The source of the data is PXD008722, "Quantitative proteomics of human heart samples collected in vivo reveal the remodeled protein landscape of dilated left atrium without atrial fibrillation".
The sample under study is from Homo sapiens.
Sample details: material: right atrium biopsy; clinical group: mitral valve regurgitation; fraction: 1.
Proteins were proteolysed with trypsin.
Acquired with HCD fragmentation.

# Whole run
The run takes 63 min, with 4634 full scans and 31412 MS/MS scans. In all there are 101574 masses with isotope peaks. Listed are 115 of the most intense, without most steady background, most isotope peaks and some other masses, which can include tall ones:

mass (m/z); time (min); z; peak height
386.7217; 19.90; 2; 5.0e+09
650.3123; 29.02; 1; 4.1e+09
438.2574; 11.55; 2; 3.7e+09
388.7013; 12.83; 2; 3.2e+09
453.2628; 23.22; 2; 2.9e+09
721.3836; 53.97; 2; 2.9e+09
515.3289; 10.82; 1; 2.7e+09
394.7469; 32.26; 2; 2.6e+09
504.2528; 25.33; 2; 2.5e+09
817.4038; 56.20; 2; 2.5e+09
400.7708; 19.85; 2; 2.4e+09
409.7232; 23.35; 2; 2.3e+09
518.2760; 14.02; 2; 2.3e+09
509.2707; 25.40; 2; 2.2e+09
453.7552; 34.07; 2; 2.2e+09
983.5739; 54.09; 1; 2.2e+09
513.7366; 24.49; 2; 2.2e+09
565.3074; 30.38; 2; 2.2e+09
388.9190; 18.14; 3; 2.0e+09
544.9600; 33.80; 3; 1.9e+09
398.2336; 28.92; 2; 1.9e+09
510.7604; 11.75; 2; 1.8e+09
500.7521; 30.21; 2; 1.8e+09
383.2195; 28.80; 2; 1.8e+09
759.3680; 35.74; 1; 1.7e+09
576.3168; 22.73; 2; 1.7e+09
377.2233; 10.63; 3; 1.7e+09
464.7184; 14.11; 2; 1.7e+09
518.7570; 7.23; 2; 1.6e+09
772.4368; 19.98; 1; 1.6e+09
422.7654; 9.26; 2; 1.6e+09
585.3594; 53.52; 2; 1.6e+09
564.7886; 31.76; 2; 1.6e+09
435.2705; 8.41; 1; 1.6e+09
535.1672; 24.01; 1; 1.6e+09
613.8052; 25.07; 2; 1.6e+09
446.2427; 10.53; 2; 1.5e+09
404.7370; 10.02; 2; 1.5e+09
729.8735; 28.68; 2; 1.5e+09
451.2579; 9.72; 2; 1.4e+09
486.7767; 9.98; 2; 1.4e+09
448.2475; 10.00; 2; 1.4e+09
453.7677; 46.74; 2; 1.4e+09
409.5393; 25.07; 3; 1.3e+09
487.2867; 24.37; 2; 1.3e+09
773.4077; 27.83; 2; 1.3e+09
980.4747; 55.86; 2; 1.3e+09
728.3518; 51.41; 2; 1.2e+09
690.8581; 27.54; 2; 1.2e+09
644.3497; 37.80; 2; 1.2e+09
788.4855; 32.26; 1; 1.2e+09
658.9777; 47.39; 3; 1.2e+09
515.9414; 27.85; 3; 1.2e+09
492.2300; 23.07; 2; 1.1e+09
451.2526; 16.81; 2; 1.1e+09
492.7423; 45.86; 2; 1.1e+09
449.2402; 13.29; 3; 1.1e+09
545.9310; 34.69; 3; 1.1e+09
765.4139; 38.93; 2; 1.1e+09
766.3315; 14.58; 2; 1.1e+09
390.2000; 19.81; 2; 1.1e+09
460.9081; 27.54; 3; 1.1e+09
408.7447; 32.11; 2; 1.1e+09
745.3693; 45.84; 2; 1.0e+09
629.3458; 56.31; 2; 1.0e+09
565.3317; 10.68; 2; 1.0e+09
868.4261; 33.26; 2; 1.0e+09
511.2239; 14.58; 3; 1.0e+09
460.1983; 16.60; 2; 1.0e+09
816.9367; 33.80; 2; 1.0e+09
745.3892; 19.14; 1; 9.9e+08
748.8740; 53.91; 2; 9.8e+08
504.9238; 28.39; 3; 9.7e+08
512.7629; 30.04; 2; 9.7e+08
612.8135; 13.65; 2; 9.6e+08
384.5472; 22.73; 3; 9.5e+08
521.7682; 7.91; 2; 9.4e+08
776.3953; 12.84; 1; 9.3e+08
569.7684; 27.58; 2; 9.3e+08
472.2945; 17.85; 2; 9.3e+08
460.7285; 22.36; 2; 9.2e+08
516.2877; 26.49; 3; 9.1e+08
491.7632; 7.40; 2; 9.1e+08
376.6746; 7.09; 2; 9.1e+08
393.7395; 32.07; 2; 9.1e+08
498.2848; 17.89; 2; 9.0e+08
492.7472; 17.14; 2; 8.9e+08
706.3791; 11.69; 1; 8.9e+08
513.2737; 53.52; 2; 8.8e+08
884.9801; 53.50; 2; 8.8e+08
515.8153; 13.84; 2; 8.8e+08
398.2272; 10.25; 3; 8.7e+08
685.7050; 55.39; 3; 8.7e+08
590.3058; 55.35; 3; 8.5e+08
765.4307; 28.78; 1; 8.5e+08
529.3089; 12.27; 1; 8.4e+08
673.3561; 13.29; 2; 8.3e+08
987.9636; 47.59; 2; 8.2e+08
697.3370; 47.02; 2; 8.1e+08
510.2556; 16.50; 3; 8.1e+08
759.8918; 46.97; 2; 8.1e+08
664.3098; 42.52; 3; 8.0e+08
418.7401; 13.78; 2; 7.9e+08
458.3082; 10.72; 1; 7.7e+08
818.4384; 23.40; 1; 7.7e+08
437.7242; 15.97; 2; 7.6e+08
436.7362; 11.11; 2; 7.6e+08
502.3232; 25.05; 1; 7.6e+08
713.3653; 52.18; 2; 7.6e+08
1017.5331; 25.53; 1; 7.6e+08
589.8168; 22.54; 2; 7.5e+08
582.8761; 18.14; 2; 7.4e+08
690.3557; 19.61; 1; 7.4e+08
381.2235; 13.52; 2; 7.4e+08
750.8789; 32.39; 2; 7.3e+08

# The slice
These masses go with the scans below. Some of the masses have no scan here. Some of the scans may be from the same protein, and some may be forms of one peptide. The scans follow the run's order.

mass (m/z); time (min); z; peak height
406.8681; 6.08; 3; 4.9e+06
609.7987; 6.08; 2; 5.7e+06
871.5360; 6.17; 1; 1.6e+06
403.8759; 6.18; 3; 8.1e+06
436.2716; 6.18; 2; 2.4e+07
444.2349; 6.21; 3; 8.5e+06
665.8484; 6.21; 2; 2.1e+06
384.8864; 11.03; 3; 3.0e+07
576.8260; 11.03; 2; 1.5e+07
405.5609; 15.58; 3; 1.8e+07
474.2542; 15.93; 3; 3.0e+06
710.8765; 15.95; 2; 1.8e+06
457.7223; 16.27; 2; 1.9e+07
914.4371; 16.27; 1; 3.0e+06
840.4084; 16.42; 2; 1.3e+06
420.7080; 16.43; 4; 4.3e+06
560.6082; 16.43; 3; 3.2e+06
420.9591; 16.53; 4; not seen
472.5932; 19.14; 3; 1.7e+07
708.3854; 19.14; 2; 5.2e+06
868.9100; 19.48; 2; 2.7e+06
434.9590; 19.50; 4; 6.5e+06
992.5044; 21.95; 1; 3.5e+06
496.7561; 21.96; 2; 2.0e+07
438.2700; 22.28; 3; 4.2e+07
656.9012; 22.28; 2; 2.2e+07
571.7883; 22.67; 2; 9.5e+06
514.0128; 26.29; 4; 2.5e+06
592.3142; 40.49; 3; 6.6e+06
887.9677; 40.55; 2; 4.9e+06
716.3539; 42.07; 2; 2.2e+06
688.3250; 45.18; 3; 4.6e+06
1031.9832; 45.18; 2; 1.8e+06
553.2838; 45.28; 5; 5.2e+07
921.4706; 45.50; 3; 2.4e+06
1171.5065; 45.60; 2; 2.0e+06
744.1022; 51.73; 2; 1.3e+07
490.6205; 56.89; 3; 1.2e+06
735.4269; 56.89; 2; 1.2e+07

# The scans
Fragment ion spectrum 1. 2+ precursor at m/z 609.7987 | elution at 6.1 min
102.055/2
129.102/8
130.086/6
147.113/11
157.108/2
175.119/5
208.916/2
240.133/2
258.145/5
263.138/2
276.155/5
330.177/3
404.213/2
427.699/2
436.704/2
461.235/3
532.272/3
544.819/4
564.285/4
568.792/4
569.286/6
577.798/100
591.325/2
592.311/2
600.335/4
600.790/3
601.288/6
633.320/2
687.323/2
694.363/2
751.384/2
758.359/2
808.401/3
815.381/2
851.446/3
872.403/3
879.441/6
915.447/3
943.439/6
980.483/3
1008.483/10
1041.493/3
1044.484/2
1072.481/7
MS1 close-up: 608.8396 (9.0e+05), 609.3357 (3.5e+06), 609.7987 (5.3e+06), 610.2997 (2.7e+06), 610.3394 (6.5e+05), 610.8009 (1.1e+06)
ID: RM[Oxidation]GPGATAGGAEK, 0.99
What each peak is:
| m/z | ion |
|---|---|
| 102.06 | Imm-E |
| 129.10 | y_1-H2O+ |
| 130.09 | y_1-NH3+ |
| 147.11 | y_1+ |
| 258.15 | y_2-H2O+ |
| 276.16 | y_2+ |
| 404.21 | y_4+ |
| 427.70 | b_10-H2O++ |
| 436.70 | b_10++ |
| 461.24 | y_5+ |
| 532.27 | y_6+ |
| 577.80 | prec-CH4SO++ |
| 600.79 | prec-H2O++ |
| 601.29 | prec-NH3++ |
| 633.32 | y_7+ |
| 687.32 | b_7+ |
| 694.36 | b_8-CH4SO+ |
| 751.38 | b_9-CH4SO+ |
| 758.36 | b_8+ |
| 808.40 | b_10-CH4SO+ |
| 815.38 | b_9+ |
| 872.40 | b_10+ |
| 879.44 | b_11-CH4SO+ |
| 915.45 | y_11+ |
| 943.44 | b_11+ |
| 1008.48 | b_12-CH4SO+ |
| 1044.48 | y_12-H2O+ |
| 1072.48 | b_12+ |

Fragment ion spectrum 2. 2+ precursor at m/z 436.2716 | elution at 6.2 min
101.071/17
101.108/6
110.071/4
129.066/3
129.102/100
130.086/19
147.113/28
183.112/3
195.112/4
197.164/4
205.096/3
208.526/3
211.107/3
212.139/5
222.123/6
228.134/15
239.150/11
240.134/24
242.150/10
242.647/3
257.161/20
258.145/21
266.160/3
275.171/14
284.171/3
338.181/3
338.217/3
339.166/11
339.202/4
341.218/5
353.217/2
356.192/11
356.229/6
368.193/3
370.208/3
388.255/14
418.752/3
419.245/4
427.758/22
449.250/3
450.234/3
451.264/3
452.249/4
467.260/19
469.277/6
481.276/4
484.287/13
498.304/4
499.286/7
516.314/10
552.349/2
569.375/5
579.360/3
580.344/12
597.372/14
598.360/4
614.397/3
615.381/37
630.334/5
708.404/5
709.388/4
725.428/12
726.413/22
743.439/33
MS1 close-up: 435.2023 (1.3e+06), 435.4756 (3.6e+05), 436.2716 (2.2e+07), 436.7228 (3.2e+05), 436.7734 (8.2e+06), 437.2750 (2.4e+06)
ID: KQVQIQK, 0.99
What each peak is:
| m/z | ion |
|---|---|
| 101.07 | Imm-Q |
| 101.11 | a_1+ |
| 129.10 | y_1-H2O+ |
| 130.09 | y_1-NH3+ |
| 147.11 | y_1+ |
| 228.13 | QV internal |
| 239.15 | b_2-H2O+ |
| 240.13 | b_2-NH3+ |
| 242.15 | QI internal |
| 242.65 | b_4++ |
| 257.16 | b_2+ |
| 258.15 | y_2-NH3+ |
| 275.17 | y_2+ |
| 338.22 | b_3-H2O+ |
| 339.20 | b_3-NH3+ |
| 341.22 | VQI internal |
| 356.19 | QVQ internal |
| 356.23 | b_3+ |
| 370.21 | QIQ internal |
| 388.26 | y_3+ |
| 427.76 | prec-NH3++ |
| 467.26 | b_4-NH3+ |
| 469.28 | QVQI internal |
| 484.29 | b_4+ |
| 498.30 | y_4-H2O+ |
| 499.29 | y_4-NH3+ |
| 516.31 | y_4+ |
| 569.38 | a_5+ |
| 579.36 | b_5-H2O+ |
| 580.34 | b_5-NH3+ |
| 597.37 | b_5+ |
| 598.36 | y_5-NH3+ |
| 615.38 | y_5+ |
| 708.40 | b_6-NH3+ |
| 725.43 | b_6+ |
| 726.41 | y_6-NH3+ |
| 743.44 | y_6+ |

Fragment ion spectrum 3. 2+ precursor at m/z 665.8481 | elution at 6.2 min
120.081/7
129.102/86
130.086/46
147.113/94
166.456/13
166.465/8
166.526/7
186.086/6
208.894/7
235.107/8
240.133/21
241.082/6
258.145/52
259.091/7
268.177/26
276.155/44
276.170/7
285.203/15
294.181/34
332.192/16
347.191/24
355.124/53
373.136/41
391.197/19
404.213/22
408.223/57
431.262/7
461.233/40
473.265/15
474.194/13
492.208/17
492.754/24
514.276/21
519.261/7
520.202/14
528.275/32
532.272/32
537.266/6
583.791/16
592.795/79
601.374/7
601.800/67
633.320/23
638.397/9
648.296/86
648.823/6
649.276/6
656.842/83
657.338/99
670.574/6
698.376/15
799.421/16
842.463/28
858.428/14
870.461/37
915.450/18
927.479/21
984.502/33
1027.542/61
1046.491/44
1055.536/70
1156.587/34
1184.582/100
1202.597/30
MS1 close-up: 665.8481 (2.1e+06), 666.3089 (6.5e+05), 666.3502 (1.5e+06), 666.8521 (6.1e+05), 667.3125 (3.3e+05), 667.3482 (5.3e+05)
Against scan 1, this peptide measures about 112.10 Da heavier. The peaks in common include that scan's y_1+, y_2+, y_4+, y_5+, y_6+, y_7+ and y_11+. Shifted by that mass, divided by the ion's charge: scan 1's b_7+ to 799.42 (b_8+ here), b_8+ to 870.46 (b_9+ here), b_9+ to 927.48 (b_10+ here), b_10+ to 984.50 (b_11+ here), b_10++ to 492.75 (b_11++ here).
ID: KRMGPGATAGGAEK, 0.99
What each peak is:
| m/z | ion |
|---|---|
| 129.10 | y_1-H2O+ |
| 130.09 | y_1-NH3+ |
| 147.11 | y_1+ |
| 186.09 | AGG internal |
| 258.15 | y_2-H2O+ |
| 268.18 | b_2-NH3+ |
| 276.16 | y_2+ |
| 285.20 | b_2+ |
| 347.19 | y_3+ |
| 404.21 | y_4+ |
| 461.23 | y_5+ |
| 473.27 | b_4+ |
| 492.75 | b_11++ |
| 528.28 | b_12++ |
| 532.27 | y_6+ |
| 583.79 | b_13-H2O++ |
| 592.80 | b_13++ |
| 601.80 | y_13++ |
| 633.32 | y_7+ |
| 656.84 | prec-H2O++ |
| 657.34 | prec-NH3++ |
| 698.38 | b_7+ |
| 799.42 | b_8+ |
| 842.46 | a_9+ |
| 858.43 | y_10+ |
| 870.46 | b_9+ |
| 915.45 | y_11+ |
| 927.48 | b_10+ |
| 984.50 | b_11+ |
| 1027.54 | a_12+ |
| 1046.49 | y_12+ |
| 1055.54 | b_12+ |
| 1156.59 | a_13+ |
| 1184.58 | b_13+ |
| 1202.60 | y_13+ |

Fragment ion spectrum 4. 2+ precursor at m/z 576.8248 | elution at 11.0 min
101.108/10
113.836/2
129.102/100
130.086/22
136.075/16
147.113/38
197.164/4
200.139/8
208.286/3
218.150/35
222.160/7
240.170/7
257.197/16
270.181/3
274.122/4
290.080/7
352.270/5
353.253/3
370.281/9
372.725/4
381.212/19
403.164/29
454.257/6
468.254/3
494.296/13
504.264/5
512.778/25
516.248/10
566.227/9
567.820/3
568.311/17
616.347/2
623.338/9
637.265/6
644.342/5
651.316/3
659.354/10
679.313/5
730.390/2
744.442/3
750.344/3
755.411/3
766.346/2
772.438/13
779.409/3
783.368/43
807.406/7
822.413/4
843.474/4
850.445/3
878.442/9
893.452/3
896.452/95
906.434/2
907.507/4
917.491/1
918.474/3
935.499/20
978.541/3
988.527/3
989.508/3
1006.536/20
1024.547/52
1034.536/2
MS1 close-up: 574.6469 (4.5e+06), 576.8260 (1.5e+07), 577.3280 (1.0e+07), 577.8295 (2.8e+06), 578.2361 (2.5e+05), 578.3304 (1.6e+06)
ID: KKIC[Carbamidomethyl]ELYAK, 0.60 / KKLC[Carbamidomethyl]ELYAK, 0.40
Mass alone cannot separate the I and L versions.
What each peak is (best match):
| m/z | ion |
|---|---|
| 101.11 | a_1+ |
| 129.10 | y_1-H2O+ |
| 130.09 | y_1-NH3+ |
| 136.08 | Imm-Y |
| 147.11 | y_1+ |
| 200.14 | y_2-H2O+ |
| 218.15 | y_2+ |
| 240.17 | b_2-NH3+ |
| 257.20 | b_2+ |
| 274.12 | IC[Carbamidomethyl] internal |
| 290.08 | C[Carbamidomethyl]E internal |
| 352.27 | b_3-H2O+ |
| 353.25 | b_3-NH3+ |
| 370.28 | b_3+ |
| 381.21 | y_3+ |
| 403.16 | IC[Carbamidomethyl]E internal |
| 468.25 | b_7++ |
| 494.30 | y_4+ |
| 504.26 | y_8-NH3++ |
| 512.78 | y_8++ |
| 516.25 | IC[Carbamidomethyl]EL internal |
| 566.23 | C[Carbamidomethyl]ELY internal |
| 567.82 | prec-H2O++ |
| 568.31 | prec-NH3++ |
| 623.34 | y_5+ |
| 659.35 | b_5+ |
| 744.44 | a_6+ |
| 755.41 | b_6-NH3+ |
| 766.35 | y_6-NH3+ |
| 772.44 | b_6+ |
| 783.37 | y_6+ |
| 878.44 | y_7-H2O+ |
| 896.45 | y_7+ |
| 907.51 | a_7+ |
| 917.49 | b_7-H2O+ |
| 918.47 | b_7-NH3+ |
| 935.50 | b_7+ |
| 978.54 | a_8+ |
| 988.53 | b_8-H2O+ |
| 989.51 | b_8-NH3+ |
| 1006.54 | b_8+ |
| 1024.55 | y_8+ |

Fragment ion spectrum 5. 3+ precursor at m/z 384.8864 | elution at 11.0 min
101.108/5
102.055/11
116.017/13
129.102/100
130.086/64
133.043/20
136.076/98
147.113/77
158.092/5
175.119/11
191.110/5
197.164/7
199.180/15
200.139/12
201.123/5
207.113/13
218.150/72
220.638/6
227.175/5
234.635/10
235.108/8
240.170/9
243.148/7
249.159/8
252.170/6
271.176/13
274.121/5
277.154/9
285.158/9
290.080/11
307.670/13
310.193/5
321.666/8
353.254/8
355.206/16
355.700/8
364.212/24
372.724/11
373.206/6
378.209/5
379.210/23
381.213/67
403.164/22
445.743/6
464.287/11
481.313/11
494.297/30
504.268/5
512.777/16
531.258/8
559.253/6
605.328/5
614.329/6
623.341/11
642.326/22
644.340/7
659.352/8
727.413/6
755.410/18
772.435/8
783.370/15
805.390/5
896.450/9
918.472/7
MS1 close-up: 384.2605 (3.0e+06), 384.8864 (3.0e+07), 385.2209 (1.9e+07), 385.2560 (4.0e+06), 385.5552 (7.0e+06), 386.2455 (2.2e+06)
ID: KKIC[Carbamidomethyl]ELYAK, 0.60 / KKLC[Carbamidomethyl]ELYAK, 0.40
Mass alone cannot separate the I and L versions.
What each peak is (best match):
| m/z | ion |
|---|---|
| 101.11 | a_1+ |
| 102.06 | Imm-E |
| 129.10 | b_2++ |
| 130.09 | y_1-NH3+ |
| 133.04 | Imm-C(cam) |
| 136.08 | Imm-Y |
| 147.11 | y_1+ |
| 191.11 | y_3++ |
| 200.14 | y_2-H2O+ |
| 201.12 | y_2-NH3+ |
| 207.11 | YA-CO internal |
| 218.15 | y_2+ |
| 235.11 | YA internal |
| 240.17 | b_2-NH3+ |
| 249.16 | LY-CO internal |
| 274.12 | IC[Carbamidomethyl] internal |
| 277.15 | LY internal |
| 290.08 | C[Carbamidomethyl]E internal |
| 321.67 | b_5-NH3++ |
| 353.25 | b_3-NH3+ |
| 378.21 | b_6-NH3++ |
| 379.21 | prec-NH3+++ |
| 381.21 | y_3+ |
| 403.16 | IC[Carbamidomethyl]E internal |
| 494.30 | y_4+ |
| 504.27 | y_8-NH3++ |
| 512.78 | y_8++ |
| 531.26 | KIC[Carbamidomethyl]E internal |
| 605.33 | y_5-H2O+ |
| 623.34 | y_5+ |
| 642.33 | b_5-NH3+ |
| 659.35 | b_5+ |
| 755.41 | b_6-NH3+ |
| 772.44 | b_6+ |
| 783.37 | y_6+ |
| 896.45 | y_7+ |
| 918.47 | b_7-NH3+ |

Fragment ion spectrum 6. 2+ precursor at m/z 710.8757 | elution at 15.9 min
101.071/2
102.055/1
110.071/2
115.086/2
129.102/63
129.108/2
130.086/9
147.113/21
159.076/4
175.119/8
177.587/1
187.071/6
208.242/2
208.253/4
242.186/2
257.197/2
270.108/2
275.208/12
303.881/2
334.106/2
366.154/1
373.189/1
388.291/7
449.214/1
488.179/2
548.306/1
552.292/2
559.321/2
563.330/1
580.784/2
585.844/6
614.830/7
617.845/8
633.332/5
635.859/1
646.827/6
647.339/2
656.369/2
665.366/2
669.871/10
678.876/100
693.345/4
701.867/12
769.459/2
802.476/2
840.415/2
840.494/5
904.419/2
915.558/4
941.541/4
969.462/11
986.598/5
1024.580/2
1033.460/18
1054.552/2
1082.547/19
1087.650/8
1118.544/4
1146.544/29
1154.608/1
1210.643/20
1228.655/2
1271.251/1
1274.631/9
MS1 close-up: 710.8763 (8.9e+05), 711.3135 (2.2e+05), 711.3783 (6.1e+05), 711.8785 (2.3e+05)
ID: GEM[Oxidation]TALREELKK, 0.99
What each peak is:
| m/z | ion |
|---|---|
| 102.06 | Imm-E |
| 129.10 | y_1-H2O+ |
| 130.09 | y_1-NH3+ |
| 147.11 | y_1+ |
| 159.08 | a_2+ |
| 187.07 | b_2+ |
| 257.20 | y_2-H2O+ |
| 270.11 | b_3-CH4SO+ |
| 275.21 | y_2+ |
| 334.11 | b_3+ |
| 388.29 | y_3+ |
| 488.18 | b_5-H2O+ |
| 585.84 | y_10-CH4SO++ |
| 617.85 | y_10++ |
| 678.88 | prec-CH4SO++ |
| 701.87 | prec-H2O++ |
| 802.48 | y_6+ |
| 840.42 | b_8-CH4SO+ |
| 904.42 | b_8+ |
| 915.56 | y_7+ |
| 969.46 | b_9-CH4SO+ |
| 986.60 | y_8+ |
| 1033.46 | b_9+ |
| 1082.55 | b_10-CH4SO+ |
| 1087.65 | y_9+ |
| 1118.54 | a_10+ |
| 1146.54 | b_10+ |
| 1210.64 | b_11-CH4SO+ |
| 1274.63 | b_11+ |

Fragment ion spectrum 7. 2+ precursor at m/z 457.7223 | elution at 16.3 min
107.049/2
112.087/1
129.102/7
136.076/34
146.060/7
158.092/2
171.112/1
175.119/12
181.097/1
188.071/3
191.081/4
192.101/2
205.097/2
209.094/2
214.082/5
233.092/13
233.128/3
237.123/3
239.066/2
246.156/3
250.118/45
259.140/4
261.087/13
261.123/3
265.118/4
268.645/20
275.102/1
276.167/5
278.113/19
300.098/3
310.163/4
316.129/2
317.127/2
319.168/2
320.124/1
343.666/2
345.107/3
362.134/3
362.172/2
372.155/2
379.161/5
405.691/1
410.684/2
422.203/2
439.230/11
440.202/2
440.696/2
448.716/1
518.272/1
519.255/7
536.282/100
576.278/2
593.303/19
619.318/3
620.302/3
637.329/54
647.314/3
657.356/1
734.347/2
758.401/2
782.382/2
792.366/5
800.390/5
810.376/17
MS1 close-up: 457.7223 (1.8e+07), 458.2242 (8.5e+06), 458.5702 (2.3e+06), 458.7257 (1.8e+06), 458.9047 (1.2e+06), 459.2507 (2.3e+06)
ID: NYTPYTR, 0.99
What each peak is:
| m/z | ion |
|---|---|
| 112.09 | Imm-R-NH3 |
| 136.08 | Imm-Y |
| 158.09 | y_1-NH3+ |
| 175.12 | y_1+ |
| 233.13 | PY-CO internal |
| 237.12 | YT-CO internal |
| 250.12 | a_2+ |
| 259.14 | y_2-NH3+ |
| 261.09 | b_2-NH3+ |
| 261.12 | PY internal |
| 265.12 | YT internal |
| 268.65 | y_4++ |
| 276.17 | y_2+ |
| 278.11 | b_2+ |
| 310.16 | y_5-H2O++ |
| 319.17 | y_5++ |
| 362.13 | b_3-NH3+ |
| 362.17 | YTP internal |
| 379.16 | b_3+ |
| 422.20 | y_3-NH3+ |
| 439.23 | y_3+ |
| 448.72 | prec-H2O++ |
| 518.27 | y_4-H2O+ |
| 519.26 | y_4-NH3+ |
| 536.28 | y_4+ |
| 619.32 | y_5-H2O+ |
| 620.30 | y_5-NH3+ |
| 637.33 | y_5+ |
| 782.38 | y_6-H2O+ |
| 800.39 | y_6+ |

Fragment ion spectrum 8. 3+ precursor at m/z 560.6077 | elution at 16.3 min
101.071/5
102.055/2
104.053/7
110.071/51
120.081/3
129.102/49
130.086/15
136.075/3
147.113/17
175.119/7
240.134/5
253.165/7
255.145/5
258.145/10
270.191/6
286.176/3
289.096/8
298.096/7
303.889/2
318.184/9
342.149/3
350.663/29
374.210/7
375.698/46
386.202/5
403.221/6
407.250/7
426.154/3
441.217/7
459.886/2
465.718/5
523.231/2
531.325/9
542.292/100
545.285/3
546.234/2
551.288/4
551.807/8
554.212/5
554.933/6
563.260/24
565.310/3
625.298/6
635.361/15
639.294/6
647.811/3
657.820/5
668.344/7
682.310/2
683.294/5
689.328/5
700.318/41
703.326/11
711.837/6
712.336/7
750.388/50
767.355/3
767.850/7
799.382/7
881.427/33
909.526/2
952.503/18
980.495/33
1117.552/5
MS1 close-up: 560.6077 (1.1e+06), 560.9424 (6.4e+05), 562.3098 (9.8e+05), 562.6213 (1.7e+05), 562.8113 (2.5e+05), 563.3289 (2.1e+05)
ID: IRHLDDMVHC[Carbamidomethyl]QQK, 0.99
What each peak is:
| m/z | ion |
|---|---|
| 101.07 | Imm-Q |
| 104.05 | Imm-M |
| 110.07 | Imm-H |
| 129.10 | y_1-H2O+ |
| 130.09 | y_1-NH3+ |
| 147.11 | y_1+ |
| 253.17 | b_2-NH3+ |
| 258.15 | y_2-NH3+ |
| 270.19 | b_2+ |
| 289.10 | C[Carbamidomethyl]Q internal |
| 298.10 | HC[Carbamidomethyl] internal |
| 318.18 | b_5++ |
| 342.15 | y_5-NH3++ |
| 350.66 | y_5++ |
| 375.70 | b_6++ |
| 386.20 | y_3-NH3+ |
| 407.25 | b_3+ |
| 426.15 | HC[Carbamidomethyl]Q internal |
| 441.22 | b_7++ |
| 465.72 | y_7++ |
| 523.23 | y_8++ |
| 546.23 | y_4-NH3+ |
| 554.21 | HC[Carbamidomethyl]QQ internal |
| 554.93 | prec-NH3+++ |
| 563.26 | y_4+ |
| 635.36 | b_5+ |
| 639.29 | b_10++ |
| 683.29 | y_5-NH3+ |
| 700.32 | y_5+ |
| 703.33 | b_11++ |
| 750.39 | b_6+ |
| 767.36 | b_12++ |
| 799.38 | y_6+ |
| 881.43 | b_7+ |
| 952.50 | a_8+ |
| 980.50 | b_8+ |
| 1117.55 | b_9+ |

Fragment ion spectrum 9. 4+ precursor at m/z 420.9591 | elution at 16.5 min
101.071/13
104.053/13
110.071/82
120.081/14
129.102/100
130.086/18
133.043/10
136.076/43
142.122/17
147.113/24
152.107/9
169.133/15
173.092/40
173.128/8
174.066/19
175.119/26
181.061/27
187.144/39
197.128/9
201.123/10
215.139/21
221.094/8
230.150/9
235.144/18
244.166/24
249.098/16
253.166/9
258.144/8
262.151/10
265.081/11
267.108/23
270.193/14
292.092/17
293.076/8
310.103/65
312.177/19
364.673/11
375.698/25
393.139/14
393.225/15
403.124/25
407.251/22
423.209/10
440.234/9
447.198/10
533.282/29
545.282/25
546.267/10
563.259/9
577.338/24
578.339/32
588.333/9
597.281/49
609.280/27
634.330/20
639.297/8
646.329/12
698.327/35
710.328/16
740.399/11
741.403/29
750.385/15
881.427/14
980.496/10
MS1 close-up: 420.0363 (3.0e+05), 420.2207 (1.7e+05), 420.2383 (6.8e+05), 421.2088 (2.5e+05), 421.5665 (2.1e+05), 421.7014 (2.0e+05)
ID: IRHLDDMVHC[Carbamidomethyl]QQK as its M+1 isotope, 0.99
What each peak is:
| m/z | ion |
|---|---|
| 101.07 | Imm-Q |
| 104.05 | Imm-M |
| 110.07 | Imm-H |
| 129.10 | y_1-H2O+ |
| 130.09 | y_1-NH3+ |
| 133.04 | Imm-C(cam) |
| 147.11 | y_1+ |
| 253.17 | b_2-NH3+ |
| 258.14 | y_2-NH3+ |
| 270.19 | b_2+ |
| 375.70 | b_6++ |
| 407.25 | b_3+ |
| 563.26 | y_4+ |
| 639.30 | b_10++ |
| 750.39 | b_6+ |
| 881.43 | b_7+ |
| 980.50 | b_8+ |

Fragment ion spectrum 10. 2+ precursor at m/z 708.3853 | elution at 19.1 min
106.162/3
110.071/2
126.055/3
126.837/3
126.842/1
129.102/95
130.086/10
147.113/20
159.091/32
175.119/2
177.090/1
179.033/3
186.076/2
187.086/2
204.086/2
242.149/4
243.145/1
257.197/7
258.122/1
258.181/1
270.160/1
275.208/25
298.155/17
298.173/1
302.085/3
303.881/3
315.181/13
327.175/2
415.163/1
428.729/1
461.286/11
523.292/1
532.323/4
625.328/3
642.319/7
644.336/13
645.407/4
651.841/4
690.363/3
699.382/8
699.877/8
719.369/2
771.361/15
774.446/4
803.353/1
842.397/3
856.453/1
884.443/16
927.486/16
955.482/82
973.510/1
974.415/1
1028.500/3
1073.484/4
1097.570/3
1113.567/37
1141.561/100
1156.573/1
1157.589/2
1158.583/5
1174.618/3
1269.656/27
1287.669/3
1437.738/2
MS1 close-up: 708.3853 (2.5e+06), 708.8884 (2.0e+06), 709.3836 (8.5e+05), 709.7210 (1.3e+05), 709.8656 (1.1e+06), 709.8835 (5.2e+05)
ID: IQERDELAWKK, 0.99
What each peak is:
| m/z | ion |
|---|---|
| 129.10 | y_1-H2O+ |
| 130.09 | y_1-NH3+ |
| 147.11 | y_1+ |
| 159.09 | Imm-W |
| 242.15 | b_2+ |
| 257.20 | y_2-H2O+ |
| 258.12 | AW internal |
| 258.18 | y_2-NH3+ |
| 275.21 | y_2+ |
| 315.18 | WK internal |
| 461.29 | y_3+ |
| 523.29 | y_8++ |
| 532.32 | y_4+ |
| 642.32 | b_5+ |
| 645.41 | y_5+ |
| 651.84 | y_10++ |
| 699.38 | prec-H2O++ |
| 699.88 | prec-NH3++ |
| 771.36 | b_6+ |
| 774.45 | y_6+ |
| 856.45 | a_7+ |
| 884.44 | b_7+ |
| 927.49 | a_8+ |
| 955.48 | b_8+ |
| 1113.57 | a_9+ |
| 1141.56 | b_9+ |
| 1157.59 | y_9-NH3+ |
| 1174.62 | y_9+ |
| 1269.66 | b_10+ |

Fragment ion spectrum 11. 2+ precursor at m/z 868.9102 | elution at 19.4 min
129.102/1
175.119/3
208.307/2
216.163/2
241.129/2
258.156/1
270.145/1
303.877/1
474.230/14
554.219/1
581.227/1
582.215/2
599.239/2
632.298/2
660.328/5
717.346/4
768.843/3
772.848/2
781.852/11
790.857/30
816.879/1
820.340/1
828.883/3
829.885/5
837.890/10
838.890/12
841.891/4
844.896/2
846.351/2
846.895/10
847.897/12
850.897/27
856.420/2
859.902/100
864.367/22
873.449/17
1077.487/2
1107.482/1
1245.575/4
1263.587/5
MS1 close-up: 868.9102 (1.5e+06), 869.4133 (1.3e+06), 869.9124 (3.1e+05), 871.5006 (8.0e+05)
ID: TRTDSTSDGRPAWMR, 0.90
What each peak is:
| m/z | ion |
|---|---|
| 175.12 | y_1+ |
| 241.13 | b_2-NH3+ |
| 258.16 | b_2+ |
| 474.23 | b_4+ |
| 632.30 | y_11++ |
| 660.33 | y_5+ |
| 772.85 | b_14-H2O++ |
| 781.85 | b_14++ |
| 846.35 | b_8-H2O+ |
| 856.42 | y_7-NH3+ |
| 859.90 | prec-H2O++ |
| 864.37 | b_8+ |
| 873.45 | y_7+ |
| 1077.49 | b_10+ |
| 1245.58 | b_12+ |
| 1263.59 | y_11+ |

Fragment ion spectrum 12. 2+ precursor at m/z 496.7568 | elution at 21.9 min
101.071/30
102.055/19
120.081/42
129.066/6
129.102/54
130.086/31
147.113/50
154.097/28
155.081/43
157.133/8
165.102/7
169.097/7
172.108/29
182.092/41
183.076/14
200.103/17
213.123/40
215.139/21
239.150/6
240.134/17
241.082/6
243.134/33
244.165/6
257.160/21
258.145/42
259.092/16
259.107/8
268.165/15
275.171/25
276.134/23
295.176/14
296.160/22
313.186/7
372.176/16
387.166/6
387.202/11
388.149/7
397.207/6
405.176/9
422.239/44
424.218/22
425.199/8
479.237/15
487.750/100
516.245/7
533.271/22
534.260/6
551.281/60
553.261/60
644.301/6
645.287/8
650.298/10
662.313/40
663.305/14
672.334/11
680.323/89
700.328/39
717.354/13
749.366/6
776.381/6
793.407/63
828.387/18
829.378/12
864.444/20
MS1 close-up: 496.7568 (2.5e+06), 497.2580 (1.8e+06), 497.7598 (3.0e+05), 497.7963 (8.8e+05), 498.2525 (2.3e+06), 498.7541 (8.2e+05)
ID: QALEEFQK, 0.99
What each peak is:
| m/z | ion |
|---|---|
| 101.07 | a_1+ |
| 102.06 | Imm-E |
| 120.08 | Imm-F |
| 129.10 | y_1-H2O+ |
| 130.09 | y_1-NH3+ |
| 147.11 | y_1+ |
| 172.11 | a_2+ |
| 182.09 | b_2-H2O+ |
| 183.08 | b_2-NH3+ |
| 200.10 | b_2+ |
| 215.14 | LE-CO internal |
| 241.08 | EE-H2O internal |
| 243.13 | LE internal |
| 257.16 | y_2-H2O+ |
| 258.15 | y_2-NH3+ |
| 259.09 | EE internal |
| 275.17 | y_2+ |
| 276.13 | FQ internal |
| 295.18 | b_3-H2O+ |
| 296.16 | b_3-NH3+ |
| 313.19 | b_3+ |
| 372.18 | LEE internal |
| 387.17 | EFQ-H2O internal |
| 397.21 | y_6++ |
| 405.18 | EFQ internal |
| 422.24 | y_3+ |
| 424.22 | b_4-H2O+ |
| 425.20 | b_4-NH3+ |
| 487.75 | prec-H2O++ |
| 533.27 | y_4-H2O+ |
| 551.28 | y_4+ |
| 553.26 | b_5-H2O+ |
| 662.31 | y_5-H2O+ |
| 680.32 | y_5+ |
| 700.33 | b_6-H2O+ |
| 776.38 | y_6-NH3+ |
| 793.41 | y_6+ |
| 828.39 | b_7-H2O+ |
| 829.38 | b_7-NH3+ |
| 864.44 | y_7+ |

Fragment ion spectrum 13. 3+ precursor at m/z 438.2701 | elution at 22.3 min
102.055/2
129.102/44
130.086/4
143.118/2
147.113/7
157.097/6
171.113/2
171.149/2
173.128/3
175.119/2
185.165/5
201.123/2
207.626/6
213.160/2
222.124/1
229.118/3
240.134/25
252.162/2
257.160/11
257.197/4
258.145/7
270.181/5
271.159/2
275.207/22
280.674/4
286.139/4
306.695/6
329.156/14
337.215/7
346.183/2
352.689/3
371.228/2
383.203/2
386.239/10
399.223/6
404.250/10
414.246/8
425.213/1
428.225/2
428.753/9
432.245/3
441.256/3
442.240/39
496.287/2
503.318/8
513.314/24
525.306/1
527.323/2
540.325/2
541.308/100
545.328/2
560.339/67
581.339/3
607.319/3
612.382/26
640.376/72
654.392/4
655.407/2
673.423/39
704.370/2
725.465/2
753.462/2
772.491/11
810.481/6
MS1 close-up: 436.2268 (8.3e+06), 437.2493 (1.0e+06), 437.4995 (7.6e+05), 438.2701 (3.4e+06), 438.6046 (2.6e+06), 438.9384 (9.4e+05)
ID: GRDIVVLGVEKK, 0.99
What each peak is:
| m/z | ion |
|---|---|
| 102.06 | Imm-E |
| 129.10 | y_1-H2O+ |
| 130.09 | y_1-NH3+ |
| 143.12 | LG-CO internal |
| 147.11 | y_1+ |
| 157.10 | GV internal |
| 171.11 | LG internal |
| 185.17 | IV-CO internal |
| 201.12 | DI-CO internal |
| 213.16 | IV internal |
| 229.12 | DI internal |
| 240.13 | EK-H2O internal |
| 252.16 | y_4++ |
| 257.20 | y_2-H2O+ |
| 258.15 | EK internal |
| 270.18 | VLG internal |
| 271.16 | b_5++ |
| 275.21 | y_2+ |
| 280.67 | y_5++ |
| 286.14 | GVE internal |
| 329.16 | b_3+ |
| 337.22 | y_6++ |
| 386.24 | y_3-H2O+ |
| 399.22 | LGVE internal |
| 404.25 | y_3+ |
| 414.25 | a_4+ |
| 425.21 | b_4-NH3+ |
| 442.24 | b_4+ |
| 503.32 | y_4+ |
| 513.31 | a_5+ |
| 541.31 | b_5+ |
| 560.34 | y_5+ |
| 612.38 | a_6+ |
| 640.38 | b_6+ |
| 655.41 | y_6-H2O+ |
| 673.42 | y_6+ |
| 725.47 | a_7+ |
| 753.46 | b_7+ |
| 772.49 | y_7+ |
| 810.48 | b_8+ |

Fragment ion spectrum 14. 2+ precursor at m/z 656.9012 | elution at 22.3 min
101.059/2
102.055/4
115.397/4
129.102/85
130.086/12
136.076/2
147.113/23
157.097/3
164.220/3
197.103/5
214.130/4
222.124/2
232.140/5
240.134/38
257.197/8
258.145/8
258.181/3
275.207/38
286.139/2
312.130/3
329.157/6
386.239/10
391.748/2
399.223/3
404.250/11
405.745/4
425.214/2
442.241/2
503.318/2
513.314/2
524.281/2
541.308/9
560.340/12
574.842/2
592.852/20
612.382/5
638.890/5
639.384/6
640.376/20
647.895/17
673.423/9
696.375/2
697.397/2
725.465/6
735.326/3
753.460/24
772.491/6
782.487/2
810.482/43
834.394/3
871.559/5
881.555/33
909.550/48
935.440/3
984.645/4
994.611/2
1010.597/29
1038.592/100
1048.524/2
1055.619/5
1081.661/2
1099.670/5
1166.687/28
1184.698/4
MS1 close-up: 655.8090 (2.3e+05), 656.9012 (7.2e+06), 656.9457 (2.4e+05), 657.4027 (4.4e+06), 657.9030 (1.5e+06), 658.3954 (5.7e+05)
Same neutral mass as scan 13, at another charge and at about the same time. Recurring here: that scan's b_8+, y_1+, y_2+, y_3+, y_4+, y_5+, y_6+ and y_7+.
ID: GRDIVVLGVEKK, 0.99
What each peak is:
| m/z | ion |
|---|---|
| 102.06 | Imm-E |
| 129.10 | y_1-H2O+ |
| 130.09 | y_1-NH3+ |
| 147.11 | y_1+ |
| 157.10 | GV internal |
| 197.10 | b_2-NH3+ |
| 214.13 | b_2+ |
| 240.13 | EK-H2O internal |
| 257.20 | y_2-H2O+ |
| 258.15 | EK internal |
| 258.18 | y_2-NH3+ |
| 275.21 | y_2+ |
| 286.14 | GVE internal |
| 312.13 | b_3-NH3+ |
| 329.16 | b_3+ |
| 386.24 | y_3-H2O+ |
| 399.22 | LGVE internal |
| 404.25 | y_3+ |
| 405.75 | b_8++ |
| 425.21 | b_4-NH3+ |
| 442.24 | b_4+ |
| 503.32 | y_4+ |
| 513.31 | a_5+ |
| 524.28 | b_5-NH3+ |
| 541.31 | b_5+ |
| 560.34 | y_5+ |
| 574.84 | b_11-H2O++ |
| 612.38 | a_6+ |
| 640.38 | b_6+ |
| 647.90 | prec-H2O++ |
| 673.42 | y_6+ |
| 725.47 | a_7+ |
| 753.46 | b_7+ |
| 772.49 | y_7+ |
| 782.49 | a_8+ |
| 810.48 | b_8+ |
| 871.56 | y_8+ |
| 881.56 | a_9+ |
| 909.55 | b_9+ |
| 984.65 | y_9+ |
| 1010.60 | a_10+ |
| 1038.59 | b_10+ |
| 1081.66 | y_10-H2O+ |
| 1099.67 | y_10+ |
| 1166.69 | b_11+ |

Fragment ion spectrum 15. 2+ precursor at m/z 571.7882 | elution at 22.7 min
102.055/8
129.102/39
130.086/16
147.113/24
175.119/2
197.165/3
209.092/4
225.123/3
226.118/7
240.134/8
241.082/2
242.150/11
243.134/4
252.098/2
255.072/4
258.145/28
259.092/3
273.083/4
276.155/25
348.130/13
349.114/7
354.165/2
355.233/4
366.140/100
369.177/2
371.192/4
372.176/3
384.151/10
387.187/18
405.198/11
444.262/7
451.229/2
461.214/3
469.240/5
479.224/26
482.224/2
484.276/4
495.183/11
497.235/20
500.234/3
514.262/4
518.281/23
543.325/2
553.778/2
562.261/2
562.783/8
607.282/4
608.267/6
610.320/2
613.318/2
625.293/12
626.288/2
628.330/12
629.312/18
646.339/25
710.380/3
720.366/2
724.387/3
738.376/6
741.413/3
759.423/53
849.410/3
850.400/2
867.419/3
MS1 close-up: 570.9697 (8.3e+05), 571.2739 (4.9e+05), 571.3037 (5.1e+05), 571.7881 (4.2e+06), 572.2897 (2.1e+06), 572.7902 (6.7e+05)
ID: [Gln->pyro-Glu]-QRDELIEEK, 0.98
What each peak is:
| m/z | ion |
|---|---|
| 102.06 | Imm-E |
| 129.10 | y_1-H2O+ |
| 130.09 | y_1-NH3+ |
| 147.11 | y_1+ |
| 225.12 | EL-H2O internal |
| 241.08 | EE-H2O internal |
| 243.13 | EL internal |
| 258.15 | y_2-H2O+ |
| 259.09 | EE internal |
| 276.16 | y_2+ |
| 354.17 | IEE-H2O internal |
| 366.14 | b_3-NH3+ |
| 372.18 | IEE internal |
| 387.19 | y_3-H2O+ |
| 405.20 | y_3+ |
| 495.18 | b_4-NH3+ |
| 514.26 | RDEL internal |
| 518.28 | y_4+ |
| 562.78 | prec-H2O++ |
| 607.28 | b_5-H2O+ |
| 608.27 | b_5-NH3+ |
| 625.29 | b_5+ |
| 710.38 | a_6+ |
| 720.37 | b_6-H2O+ |
| 738.38 | b_6+ |
| 849.41 | b_7-H2O+ |
| 850.40 | b_7-NH3+ |
| 867.42 | b_7+ |

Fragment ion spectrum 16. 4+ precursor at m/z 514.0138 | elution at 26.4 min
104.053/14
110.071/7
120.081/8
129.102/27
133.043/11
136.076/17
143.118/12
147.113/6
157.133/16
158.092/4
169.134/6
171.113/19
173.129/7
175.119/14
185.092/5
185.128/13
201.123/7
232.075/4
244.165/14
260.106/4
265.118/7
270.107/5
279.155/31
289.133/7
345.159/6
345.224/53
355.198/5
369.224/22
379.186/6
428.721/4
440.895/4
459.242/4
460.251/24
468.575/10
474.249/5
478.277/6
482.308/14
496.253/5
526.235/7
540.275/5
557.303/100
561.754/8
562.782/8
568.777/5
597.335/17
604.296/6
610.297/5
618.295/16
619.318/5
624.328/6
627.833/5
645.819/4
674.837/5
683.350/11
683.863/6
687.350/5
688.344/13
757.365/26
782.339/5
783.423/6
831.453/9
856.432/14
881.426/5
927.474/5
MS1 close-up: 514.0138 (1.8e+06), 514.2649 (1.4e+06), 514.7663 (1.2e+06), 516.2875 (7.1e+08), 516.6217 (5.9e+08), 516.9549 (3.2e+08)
ID: LAC[Carbamidomethyl]KVDGHKDIQMPDGIR, 0.99
What each peak is:
| m/z | ion |
|---|---|
| 104.05 | Imm-M |
| 110.07 | Imm-H |
| 133.04 | Imm-C(cam) |
| 143.12 | GI-CO internal |
| 157.13 | a_2+ |
| 158.09 | y_1-NH3+ |
| 171.11 | GI internal |
| 175.12 | y_1+ |
| 185.13 | b_2+ |
| 232.08 | AC[Carbamidomethyl] internal |
| 260.11 | QM internal |
| 270.11 | PDG internal |
| 279.16 | y_5++ |
| 289.13 | C[Carbamidomethyl]K internal |
| 345.16 | b_3+ |
| 345.22 | y_3+ |
| 459.24 | AC[Carbamidomethyl]KV internal |
| 460.25 | y_4+ |
| 540.28 | y_5-NH3+ |
| 557.30 | y_5+ |
| 562.78 | b_10++ |
| 619.32 | b_11++ |
| 674.84 | b_12-NH3++ |
| 683.35 | b_12++ |
| 687.35 | b_6+ |
| 688.34 | y_6+ |
| 881.43 | b_8+ |

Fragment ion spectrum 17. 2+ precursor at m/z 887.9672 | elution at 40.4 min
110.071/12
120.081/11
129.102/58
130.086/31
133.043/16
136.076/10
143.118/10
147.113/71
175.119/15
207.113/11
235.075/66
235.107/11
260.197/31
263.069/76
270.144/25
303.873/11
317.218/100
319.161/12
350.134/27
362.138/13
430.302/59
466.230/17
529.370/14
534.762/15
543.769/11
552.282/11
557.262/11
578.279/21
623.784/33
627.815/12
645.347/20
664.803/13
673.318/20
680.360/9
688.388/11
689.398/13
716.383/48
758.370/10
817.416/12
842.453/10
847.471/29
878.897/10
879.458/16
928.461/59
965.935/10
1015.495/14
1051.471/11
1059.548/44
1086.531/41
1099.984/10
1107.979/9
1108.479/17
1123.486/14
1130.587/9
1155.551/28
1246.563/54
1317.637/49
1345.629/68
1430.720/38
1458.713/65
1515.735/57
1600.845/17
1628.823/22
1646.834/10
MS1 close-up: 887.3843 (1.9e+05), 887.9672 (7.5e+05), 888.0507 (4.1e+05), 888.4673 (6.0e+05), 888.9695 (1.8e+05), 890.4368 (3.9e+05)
ID: GRVFANAPDSAC[Carbamidomethyl]VIGLK, 0.99
What each peak is:
| m/z | ion |
|---|---|
| 120.08 | Imm-F |
| 129.10 | y_1-H2O+ |
| 130.09 | y_1-NH3+ |
| 133.04 | Imm-C(cam) |
| 147.11 | y_1+ |
| 260.20 | y_2+ |
| 317.22 | y_3+ |
| 430.30 | y_4+ |
| 529.37 | y_5+ |
| 534.76 | b_11-H2O++ |
| 543.77 | b_11++ |
| 623.78 | b_12++ |
| 645.35 | b_6+ |
| 664.80 | b_13-NH3++ |
| 673.32 | b_13++ |
| 688.39 | a_7+ |
| 689.40 | y_6+ |
| 716.38 | b_7+ |
| 758.37 | b_15++ |
| 847.47 | y_8+ |
| 879.46 | prec-NH3++ |
| 928.46 | b_9+ |
| 1015.50 | b_10+ |
| 1059.55 | y_10+ |
| 1086.53 | b_11+ |
| 1130.59 | y_11+ |
| 1246.56 | b_12+ |
| 1317.64 | a_13+ |
| 1345.63 | b_13+ |
| 1430.72 | a_14+ |
| 1458.71 | b_14+ |
| 1515.74 | b_15+ |
| 1628.82 | b_16+ |

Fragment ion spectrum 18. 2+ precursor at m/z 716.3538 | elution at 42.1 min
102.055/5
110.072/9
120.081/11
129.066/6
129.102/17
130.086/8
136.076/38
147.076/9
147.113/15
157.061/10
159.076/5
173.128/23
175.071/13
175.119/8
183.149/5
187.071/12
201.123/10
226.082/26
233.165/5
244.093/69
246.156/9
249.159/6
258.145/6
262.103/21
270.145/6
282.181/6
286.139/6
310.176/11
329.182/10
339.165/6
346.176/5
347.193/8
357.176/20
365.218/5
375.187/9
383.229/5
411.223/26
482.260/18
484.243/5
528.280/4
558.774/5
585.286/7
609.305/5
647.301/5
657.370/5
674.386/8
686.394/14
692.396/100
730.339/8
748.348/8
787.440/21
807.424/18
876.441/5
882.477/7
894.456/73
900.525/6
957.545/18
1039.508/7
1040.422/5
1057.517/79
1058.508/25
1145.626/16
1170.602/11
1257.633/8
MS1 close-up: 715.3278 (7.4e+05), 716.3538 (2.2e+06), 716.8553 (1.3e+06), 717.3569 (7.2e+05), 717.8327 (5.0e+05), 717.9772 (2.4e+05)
ID: SSSLYSDPLATYK, 0.99
What each peak is:
| m/z | ion |
|---|---|
| 129.10 | y_1-H2O+ |
| 130.09 | y_1-NH3+ |
| 136.08 | Imm-Y |
| 147.08 | a_2+ |
| 147.11 | y_1+ |
| 157.06 | b_2-H2O+ |
| 173.13 | SL-CO internal |
| 175.07 | b_2+ |
| 201.12 | SL internal |
| 244.09 | b_3-H2O+ |
| 262.10 | b_3+ |
| 282.18 | PLA internal |
| 310.18 | y_2+ |
| 347.19 | a_4+ |
| 357.18 | b_4-H2O+ |
| 375.19 | b_4+ |
| 383.23 | PLAT internal |
| 411.22 | y_3+ |
| 482.26 | y_4+ |
| 674.39 | y_6-H2O+ |
| 692.40 | y_6+ |
| 807.42 | y_7+ |
| 876.44 | y_8-H2O+ |
| 894.46 | y_8+ |
| 1039.51 | y_9-H2O+ |
| 1057.52 | y_9+ |
| 1170.60 | y_10+ |
| 1257.63 | y_11+ |

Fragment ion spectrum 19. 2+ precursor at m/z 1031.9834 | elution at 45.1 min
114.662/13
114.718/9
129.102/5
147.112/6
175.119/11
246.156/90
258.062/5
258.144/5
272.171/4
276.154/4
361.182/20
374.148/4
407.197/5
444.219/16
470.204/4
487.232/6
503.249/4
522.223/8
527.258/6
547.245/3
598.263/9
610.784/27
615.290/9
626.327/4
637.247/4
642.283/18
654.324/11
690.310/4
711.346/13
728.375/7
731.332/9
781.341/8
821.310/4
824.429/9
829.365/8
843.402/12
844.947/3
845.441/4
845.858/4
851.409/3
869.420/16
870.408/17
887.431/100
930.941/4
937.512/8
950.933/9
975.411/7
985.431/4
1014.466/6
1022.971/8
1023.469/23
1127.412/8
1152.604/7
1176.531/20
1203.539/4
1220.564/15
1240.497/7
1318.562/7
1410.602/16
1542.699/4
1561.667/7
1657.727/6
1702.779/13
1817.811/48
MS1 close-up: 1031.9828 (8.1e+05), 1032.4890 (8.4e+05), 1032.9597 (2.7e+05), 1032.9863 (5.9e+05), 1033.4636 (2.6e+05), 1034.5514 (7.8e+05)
ID: AMGNLQIDFADPSRADDAR, 0.99
What each peak is:
| m/z | ion |
|---|---|
| 175.12 | y_1+ |
| 246.16 | y_2+ |
| 361.18 | y_3+ |
| 374.15 | b_4+ |
| 470.20 | b_5-NH3+ |
| 487.23 | b_5+ |
| 527.26 | PSRAD internal |
| 547.25 | y_5+ |
| 598.26 | b_6-NH3+ |
| 610.78 | y_11++ |
| 615.29 | b_6+ |
| 642.28 | PSRADD internal |
| 711.35 | b_7-NH3+ |
| 728.38 | b_7+ |
| 843.40 | b_8+ |
| 869.42 | y_8-H2O+ |
| 870.41 | y_8-NH3+ |
| 887.43 | y_8+ |
| 930.94 | y_17++ |
| 985.43 | y_9-NH3+ |
| 1022.97 | prec-H2O++ |
| 1023.47 | prec-NH3++ |
| 1176.53 | b_11+ |
| 1203.54 | y_11-NH3+ |
| 1220.56 | y_11+ |
| 1318.56 | y_12-NH3+ |
| 1702.78 | b_16+ |
| 1817.81 | b_17+ |

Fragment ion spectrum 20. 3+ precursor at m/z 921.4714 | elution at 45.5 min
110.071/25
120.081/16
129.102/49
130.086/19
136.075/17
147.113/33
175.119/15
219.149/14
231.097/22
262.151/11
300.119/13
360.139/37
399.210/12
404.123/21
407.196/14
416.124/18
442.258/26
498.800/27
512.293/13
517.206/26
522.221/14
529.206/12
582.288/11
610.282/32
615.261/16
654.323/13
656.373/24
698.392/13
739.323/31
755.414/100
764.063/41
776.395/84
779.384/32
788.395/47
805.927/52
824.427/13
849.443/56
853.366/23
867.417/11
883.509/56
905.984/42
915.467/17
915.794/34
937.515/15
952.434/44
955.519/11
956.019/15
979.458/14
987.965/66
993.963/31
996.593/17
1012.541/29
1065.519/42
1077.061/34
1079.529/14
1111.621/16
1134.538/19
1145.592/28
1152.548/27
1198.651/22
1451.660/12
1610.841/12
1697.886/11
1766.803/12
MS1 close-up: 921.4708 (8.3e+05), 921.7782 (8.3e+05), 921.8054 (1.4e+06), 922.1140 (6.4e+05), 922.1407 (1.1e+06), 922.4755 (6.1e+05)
ID: TEEIHENVISPSDLSDIKGSVLHSR, 0.99
What each peak is:
| m/z | ion |
|---|---|
| 110.07 | Imm-H |
| 175.12 | y_1+ |
| 231.10 | b_2+ |
| 262.15 | y_2+ |
| 300.12 | PSD internal |
| 360.14 | b_3+ |
| 399.21 | y_3+ |
| 442.26 | y_8++ |
| 498.80 | y_9++ |
| 512.29 | y_4+ |
| 582.29 | a_5+ |
| 610.28 | b_5+ |
| 615.26 | PSDLSD internal |
| 656.37 | y_12++ |
| 698.39 | y_6+ |
| 739.32 | b_6+ |
| 755.41 | y_7+ |
| 805.93 | y_15++ |
| 849.44 | y_16++ |
| 853.37 | b_7+ |
| 883.51 | y_8+ |
| 905.98 | y_17++ |
| 915.47 | prec-H2O+++ |
| 915.79 | prec-NH3+++ |
| 952.43 | b_8+ |
| 955.52 | y_18++ |
| 956.02 | y_18++ 13C |
| 996.59 | y_9+ |
| 1012.54 | y_19++ |
| 1065.52 | b_9+ |
| 1077.06 | y_20++ |
| 1111.62 | y_10+ |
| 1134.54 | b_10-H2O+ |
| 1145.59 | y_21++ |
| 1152.55 | b_10+ |
| 1198.65 | y_11+ |
| 1451.66 | b_13+ |
| 1610.84 | y_15+ |
| 1697.89 | y_16+ |
| 1766.80 | b_16+ |

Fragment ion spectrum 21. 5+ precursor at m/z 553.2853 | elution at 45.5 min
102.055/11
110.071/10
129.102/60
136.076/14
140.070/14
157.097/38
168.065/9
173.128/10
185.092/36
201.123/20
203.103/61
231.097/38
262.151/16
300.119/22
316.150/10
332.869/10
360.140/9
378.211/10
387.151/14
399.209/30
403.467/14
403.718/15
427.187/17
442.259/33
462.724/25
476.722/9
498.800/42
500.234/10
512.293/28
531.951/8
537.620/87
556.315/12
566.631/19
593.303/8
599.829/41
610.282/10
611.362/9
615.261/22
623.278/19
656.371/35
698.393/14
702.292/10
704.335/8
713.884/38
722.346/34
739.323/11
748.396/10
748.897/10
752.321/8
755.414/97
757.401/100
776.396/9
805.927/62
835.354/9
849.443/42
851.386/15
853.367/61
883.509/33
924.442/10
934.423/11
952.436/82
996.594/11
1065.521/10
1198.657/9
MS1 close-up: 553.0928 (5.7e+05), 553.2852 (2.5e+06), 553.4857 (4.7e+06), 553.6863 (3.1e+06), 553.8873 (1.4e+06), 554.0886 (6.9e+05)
Same neutral mass as scan 20, in a different charge state and at about the same time. Recurring here: that scan's y_8+, y_8++, y_9+, y_9++, y_11+, y_12++, y_15++ and y_16++.
ID: TEEIHENVISPSDLSDIKGSVLHSR, 0.99
What each peak is:
| m/z | ion |
|---|---|
| 102.06 | Imm-E |
| 110.07 | Imm-H |
| 157.10 | SP-CO internal |
| 173.13 | IS-CO internal |
| 185.09 | SP internal |
| 201.12 | IS internal |
| 203.10 | a_2+ |
| 231.10 | b_2+ |
| 262.15 | y_2+ |
| 300.12 | PSD internal |
| 316.15 | SDL internal |
| 332.87 | y_9+++ |
| 360.14 | b_3+ |
| 378.21 | y_7++ |
| 387.15 | SPSD internal |
| 399.21 | y_3+ |
| 427.19 | b_7++ |
| 442.26 | y_8++ |
| 476.72 | b_8++ |
| 498.80 | y_9++ |
| 500.23 | PSDLS internal |
| 512.29 | y_4+ |
| 537.62 | y_15+++ |
| 556.32 | y_10++ |
| 566.63 | y_16+++ |
| 599.83 | y_11++ |
| 610.28 | b_5+ |
| 611.36 | y_5+ |
| 615.26 | PSDLSD internal |
| 656.37 | y_12++ |
| 698.39 | y_6+ |
| 713.88 | y_13++ |
| 739.32 | b_6+ |
| 748.40 | y_14-H2O++ |
| 748.90 | y_14-H2O++ 13C |
| 755.41 | y_7+ |
| 757.40 | y_14++ |
| 805.93 | y_15++ |
| 835.35 | b_7-H2O+ |
| 849.44 | y_16++ |
| 853.37 | b_7+ |
| 883.51 | y_8+ |
| 924.44 | a_8+ |
| 934.42 | b_8-H2O+ |
| 952.44 | b_8+ |
| 996.59 | y_9+ |
| 1065.52 | b_9+ |
| 1198.66 | y_11+ |

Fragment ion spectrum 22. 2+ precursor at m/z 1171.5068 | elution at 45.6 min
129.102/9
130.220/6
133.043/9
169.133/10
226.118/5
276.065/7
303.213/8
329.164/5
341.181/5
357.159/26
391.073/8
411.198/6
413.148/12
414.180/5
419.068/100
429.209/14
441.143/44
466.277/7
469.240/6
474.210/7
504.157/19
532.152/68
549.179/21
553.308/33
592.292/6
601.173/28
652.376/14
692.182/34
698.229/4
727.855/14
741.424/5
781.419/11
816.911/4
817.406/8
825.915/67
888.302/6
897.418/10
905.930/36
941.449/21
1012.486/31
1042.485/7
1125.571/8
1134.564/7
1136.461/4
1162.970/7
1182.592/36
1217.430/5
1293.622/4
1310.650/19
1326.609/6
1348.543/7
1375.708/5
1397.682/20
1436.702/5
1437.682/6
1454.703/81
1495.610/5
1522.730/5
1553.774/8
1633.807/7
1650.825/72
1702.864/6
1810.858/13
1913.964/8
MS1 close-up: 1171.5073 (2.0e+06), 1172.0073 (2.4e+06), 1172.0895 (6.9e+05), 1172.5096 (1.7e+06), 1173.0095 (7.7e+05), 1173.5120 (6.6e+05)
ID: no confident match

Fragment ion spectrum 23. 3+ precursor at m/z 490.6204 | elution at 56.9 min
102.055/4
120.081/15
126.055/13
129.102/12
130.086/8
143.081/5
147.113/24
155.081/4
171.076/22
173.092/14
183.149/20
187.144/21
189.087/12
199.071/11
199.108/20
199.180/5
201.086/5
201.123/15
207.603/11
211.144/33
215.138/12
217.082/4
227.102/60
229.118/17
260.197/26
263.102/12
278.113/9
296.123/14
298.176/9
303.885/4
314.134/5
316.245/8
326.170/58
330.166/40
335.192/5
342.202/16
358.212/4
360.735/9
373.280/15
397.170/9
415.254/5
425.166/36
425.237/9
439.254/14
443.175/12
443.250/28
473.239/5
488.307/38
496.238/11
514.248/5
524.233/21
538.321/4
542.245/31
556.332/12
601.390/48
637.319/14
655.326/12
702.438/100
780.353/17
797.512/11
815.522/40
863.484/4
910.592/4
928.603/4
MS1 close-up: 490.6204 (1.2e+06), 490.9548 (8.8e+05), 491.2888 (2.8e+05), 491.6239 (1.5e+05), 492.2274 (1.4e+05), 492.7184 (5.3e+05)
ID: ESPEVLLTLDILK, 0.99
What each peak is:
| m/z | ion |
|---|---|
| 102.06 | a_1+ |
| 129.10 | y_1-H2O+ |
| 130.09 | y_1-NH3+ |
| 147.11 | y_1+ |
| 187.14 | y_3++ |
| 189.09 | a_2+ |
| 199.07 | b_2-H2O+ |
| 199.11 | PE-CO internal |
| 201.12 | EV-CO internal |
| 215.14 | LT internal |
| 217.08 | b_2+ |
| 227.10 | PE internal |
| 229.12 | EV internal |
| 260.20 | y_2+ |
| 296.12 | b_3-H2O+ |
| 314.13 | b_3+ |
| 326.17 | PEV internal |
| 330.17 | TLD internal |
| 342.20 | EVL internal |
| 373.28 | y_3+ |
| 425.17 | b_4-H2O+ |
| 439.25 | PEVL internal |
| 443.18 | b_4+ |
| 443.25 | LTLD internal |
| 488.31 | y_4+ |
| 514.25 | a_5+ |
| 524.23 | b_5-H2O+ |
| 542.25 | b_5+ |
| 601.39 | y_5+ |
| 637.32 | b_6-H2O+ |
| 655.33 | b_6+ |
| 702.44 | y_6+ |
| 797.51 | y_7-H2O+ |
| 815.52 | y_7+ |
| 910.59 | y_8-H2O+ |
| 928.60 | y_8+ |

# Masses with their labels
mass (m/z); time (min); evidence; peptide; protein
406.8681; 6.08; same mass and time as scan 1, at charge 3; RM[Oxidation]GPGATAGGAEK; RAB1A
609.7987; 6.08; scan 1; RM[Oxidation]GPGATAGGAEK; RAB1A
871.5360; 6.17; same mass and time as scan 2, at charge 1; KQVQIQK; TXLNB
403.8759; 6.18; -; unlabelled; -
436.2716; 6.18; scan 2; KQVQIQK; TXLNB
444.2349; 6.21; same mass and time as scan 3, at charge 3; KRMGPGATAGGAEK; RAB1A
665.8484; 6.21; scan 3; KRMGPGATAGGAEK; RAB1A
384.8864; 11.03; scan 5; KKIC[Carbamidomethyl]ELYAK (I or L uncertain); MAOA (or a close relative)
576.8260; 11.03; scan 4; KKIC[Carbamidomethyl]ELYAK (I or L uncertain); MAOA (or a close relative)
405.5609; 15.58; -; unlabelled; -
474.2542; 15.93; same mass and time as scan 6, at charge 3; GEM[Oxidation]TALREELKK; DYNC1H1
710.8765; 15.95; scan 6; GEM[Oxidation]TALREELKK; DYNC1H1
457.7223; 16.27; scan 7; NYTPYTR; MYZAP
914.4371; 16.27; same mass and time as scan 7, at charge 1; NYTPYTR; MYZAP
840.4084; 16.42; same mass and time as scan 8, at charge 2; IRHLDDMVHC[Carbamidomethyl]QQK; MYZAP
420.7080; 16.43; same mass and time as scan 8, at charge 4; IRHLDDMVHC[Carbamidomethyl]QQK; MYZAP
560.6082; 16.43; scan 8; IRHLDDMVHC[Carbamidomethyl]QQK; MYZAP
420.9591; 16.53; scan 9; IRHLDDMVHC[Carbamidomethyl]QQK as its M+1 isotope; MYZAP
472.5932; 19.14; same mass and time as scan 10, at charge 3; IQERDELAWKK; LRPAP1
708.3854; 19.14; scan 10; IQERDELAWKK; LRPAP1
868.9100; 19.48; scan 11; TRTDSTSDGRPAWMR; DYNC1H1
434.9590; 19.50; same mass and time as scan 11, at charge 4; TRTDSTSDGRPAWMR; DYNC1H1
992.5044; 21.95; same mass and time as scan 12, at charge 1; QALEEFQK; C8B
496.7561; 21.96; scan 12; QALEEFQK; C8B
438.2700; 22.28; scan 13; GRDIVVLGVEKK; PSMA7
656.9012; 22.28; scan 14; GRDIVVLGVEKK; PSMA7
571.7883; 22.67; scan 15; [Gln->pyro-Glu]-QRDELIEEK; LRRFIP2
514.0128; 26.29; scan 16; LAC[Carbamidomethyl]KVDGHKDIQMPDGIR; DYNC1H1
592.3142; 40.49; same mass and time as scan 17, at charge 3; GRVFANAPDSAC[Carbamidomethyl]VIGLK; PFKL
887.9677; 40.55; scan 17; GRVFANAPDSAC[Carbamidomethyl]VIGLK; PFKL
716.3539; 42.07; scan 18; SSSLYSDPLATYK; LRRFIP2
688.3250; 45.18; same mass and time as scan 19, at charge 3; AMGNLQIDFADPSRADDAR; GNAI2
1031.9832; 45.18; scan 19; AMGNLQIDFADPSRADDAR; GNAI2
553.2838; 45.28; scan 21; TEEIHENVISPSDLSDIKGSVLHSR; LRPAP1
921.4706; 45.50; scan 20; TEEIHENVISPSDLSDIKGSVLHSR; LRPAP1
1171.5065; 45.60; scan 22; unlabelled; -
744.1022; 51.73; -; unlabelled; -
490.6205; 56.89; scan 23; ESPEVLLTLDILK; DYNC1H1
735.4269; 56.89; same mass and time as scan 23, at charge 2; ESPEVLLTLDILK; DYNC1H1

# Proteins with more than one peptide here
- Scans 1 and 3: 2 peptides of Ras-related protein Rab-1A (RAB1A, P62820). These scans cover residues 174-187 of its 205 residues.
- Scans 6, 11, 16 and 23: 4 peptides of Cytoplasmic dynein 1 heavy chain 1 (DYNC1H1, Q14204). These scans cover residues 293-305, 2173-2184, 4284-4301 and 4364-4378 of its 4646 residues.
- Scans 7, 8 and 9: 2 peptides of Myocardial zonula adherens protein (MYZAP, P0CAP1). These scans cover residues 353-365 and 449-455 of its 466 residues.
- Scans 10, 20 and 21: 2 peptides of Alpha-2-macroglobulin receptor-associated protein (LRPAP1, P30533). These scans cover residues 85-95 and 196-220 of its 357 residues.
- Scans 15 and 18: 2 peptides of Leucine-rich repeat flightless-interacting protein 2 (LRRFIP2, Q9Y608). These scans cover residues 173-185 and 451-459 of its 721 residues.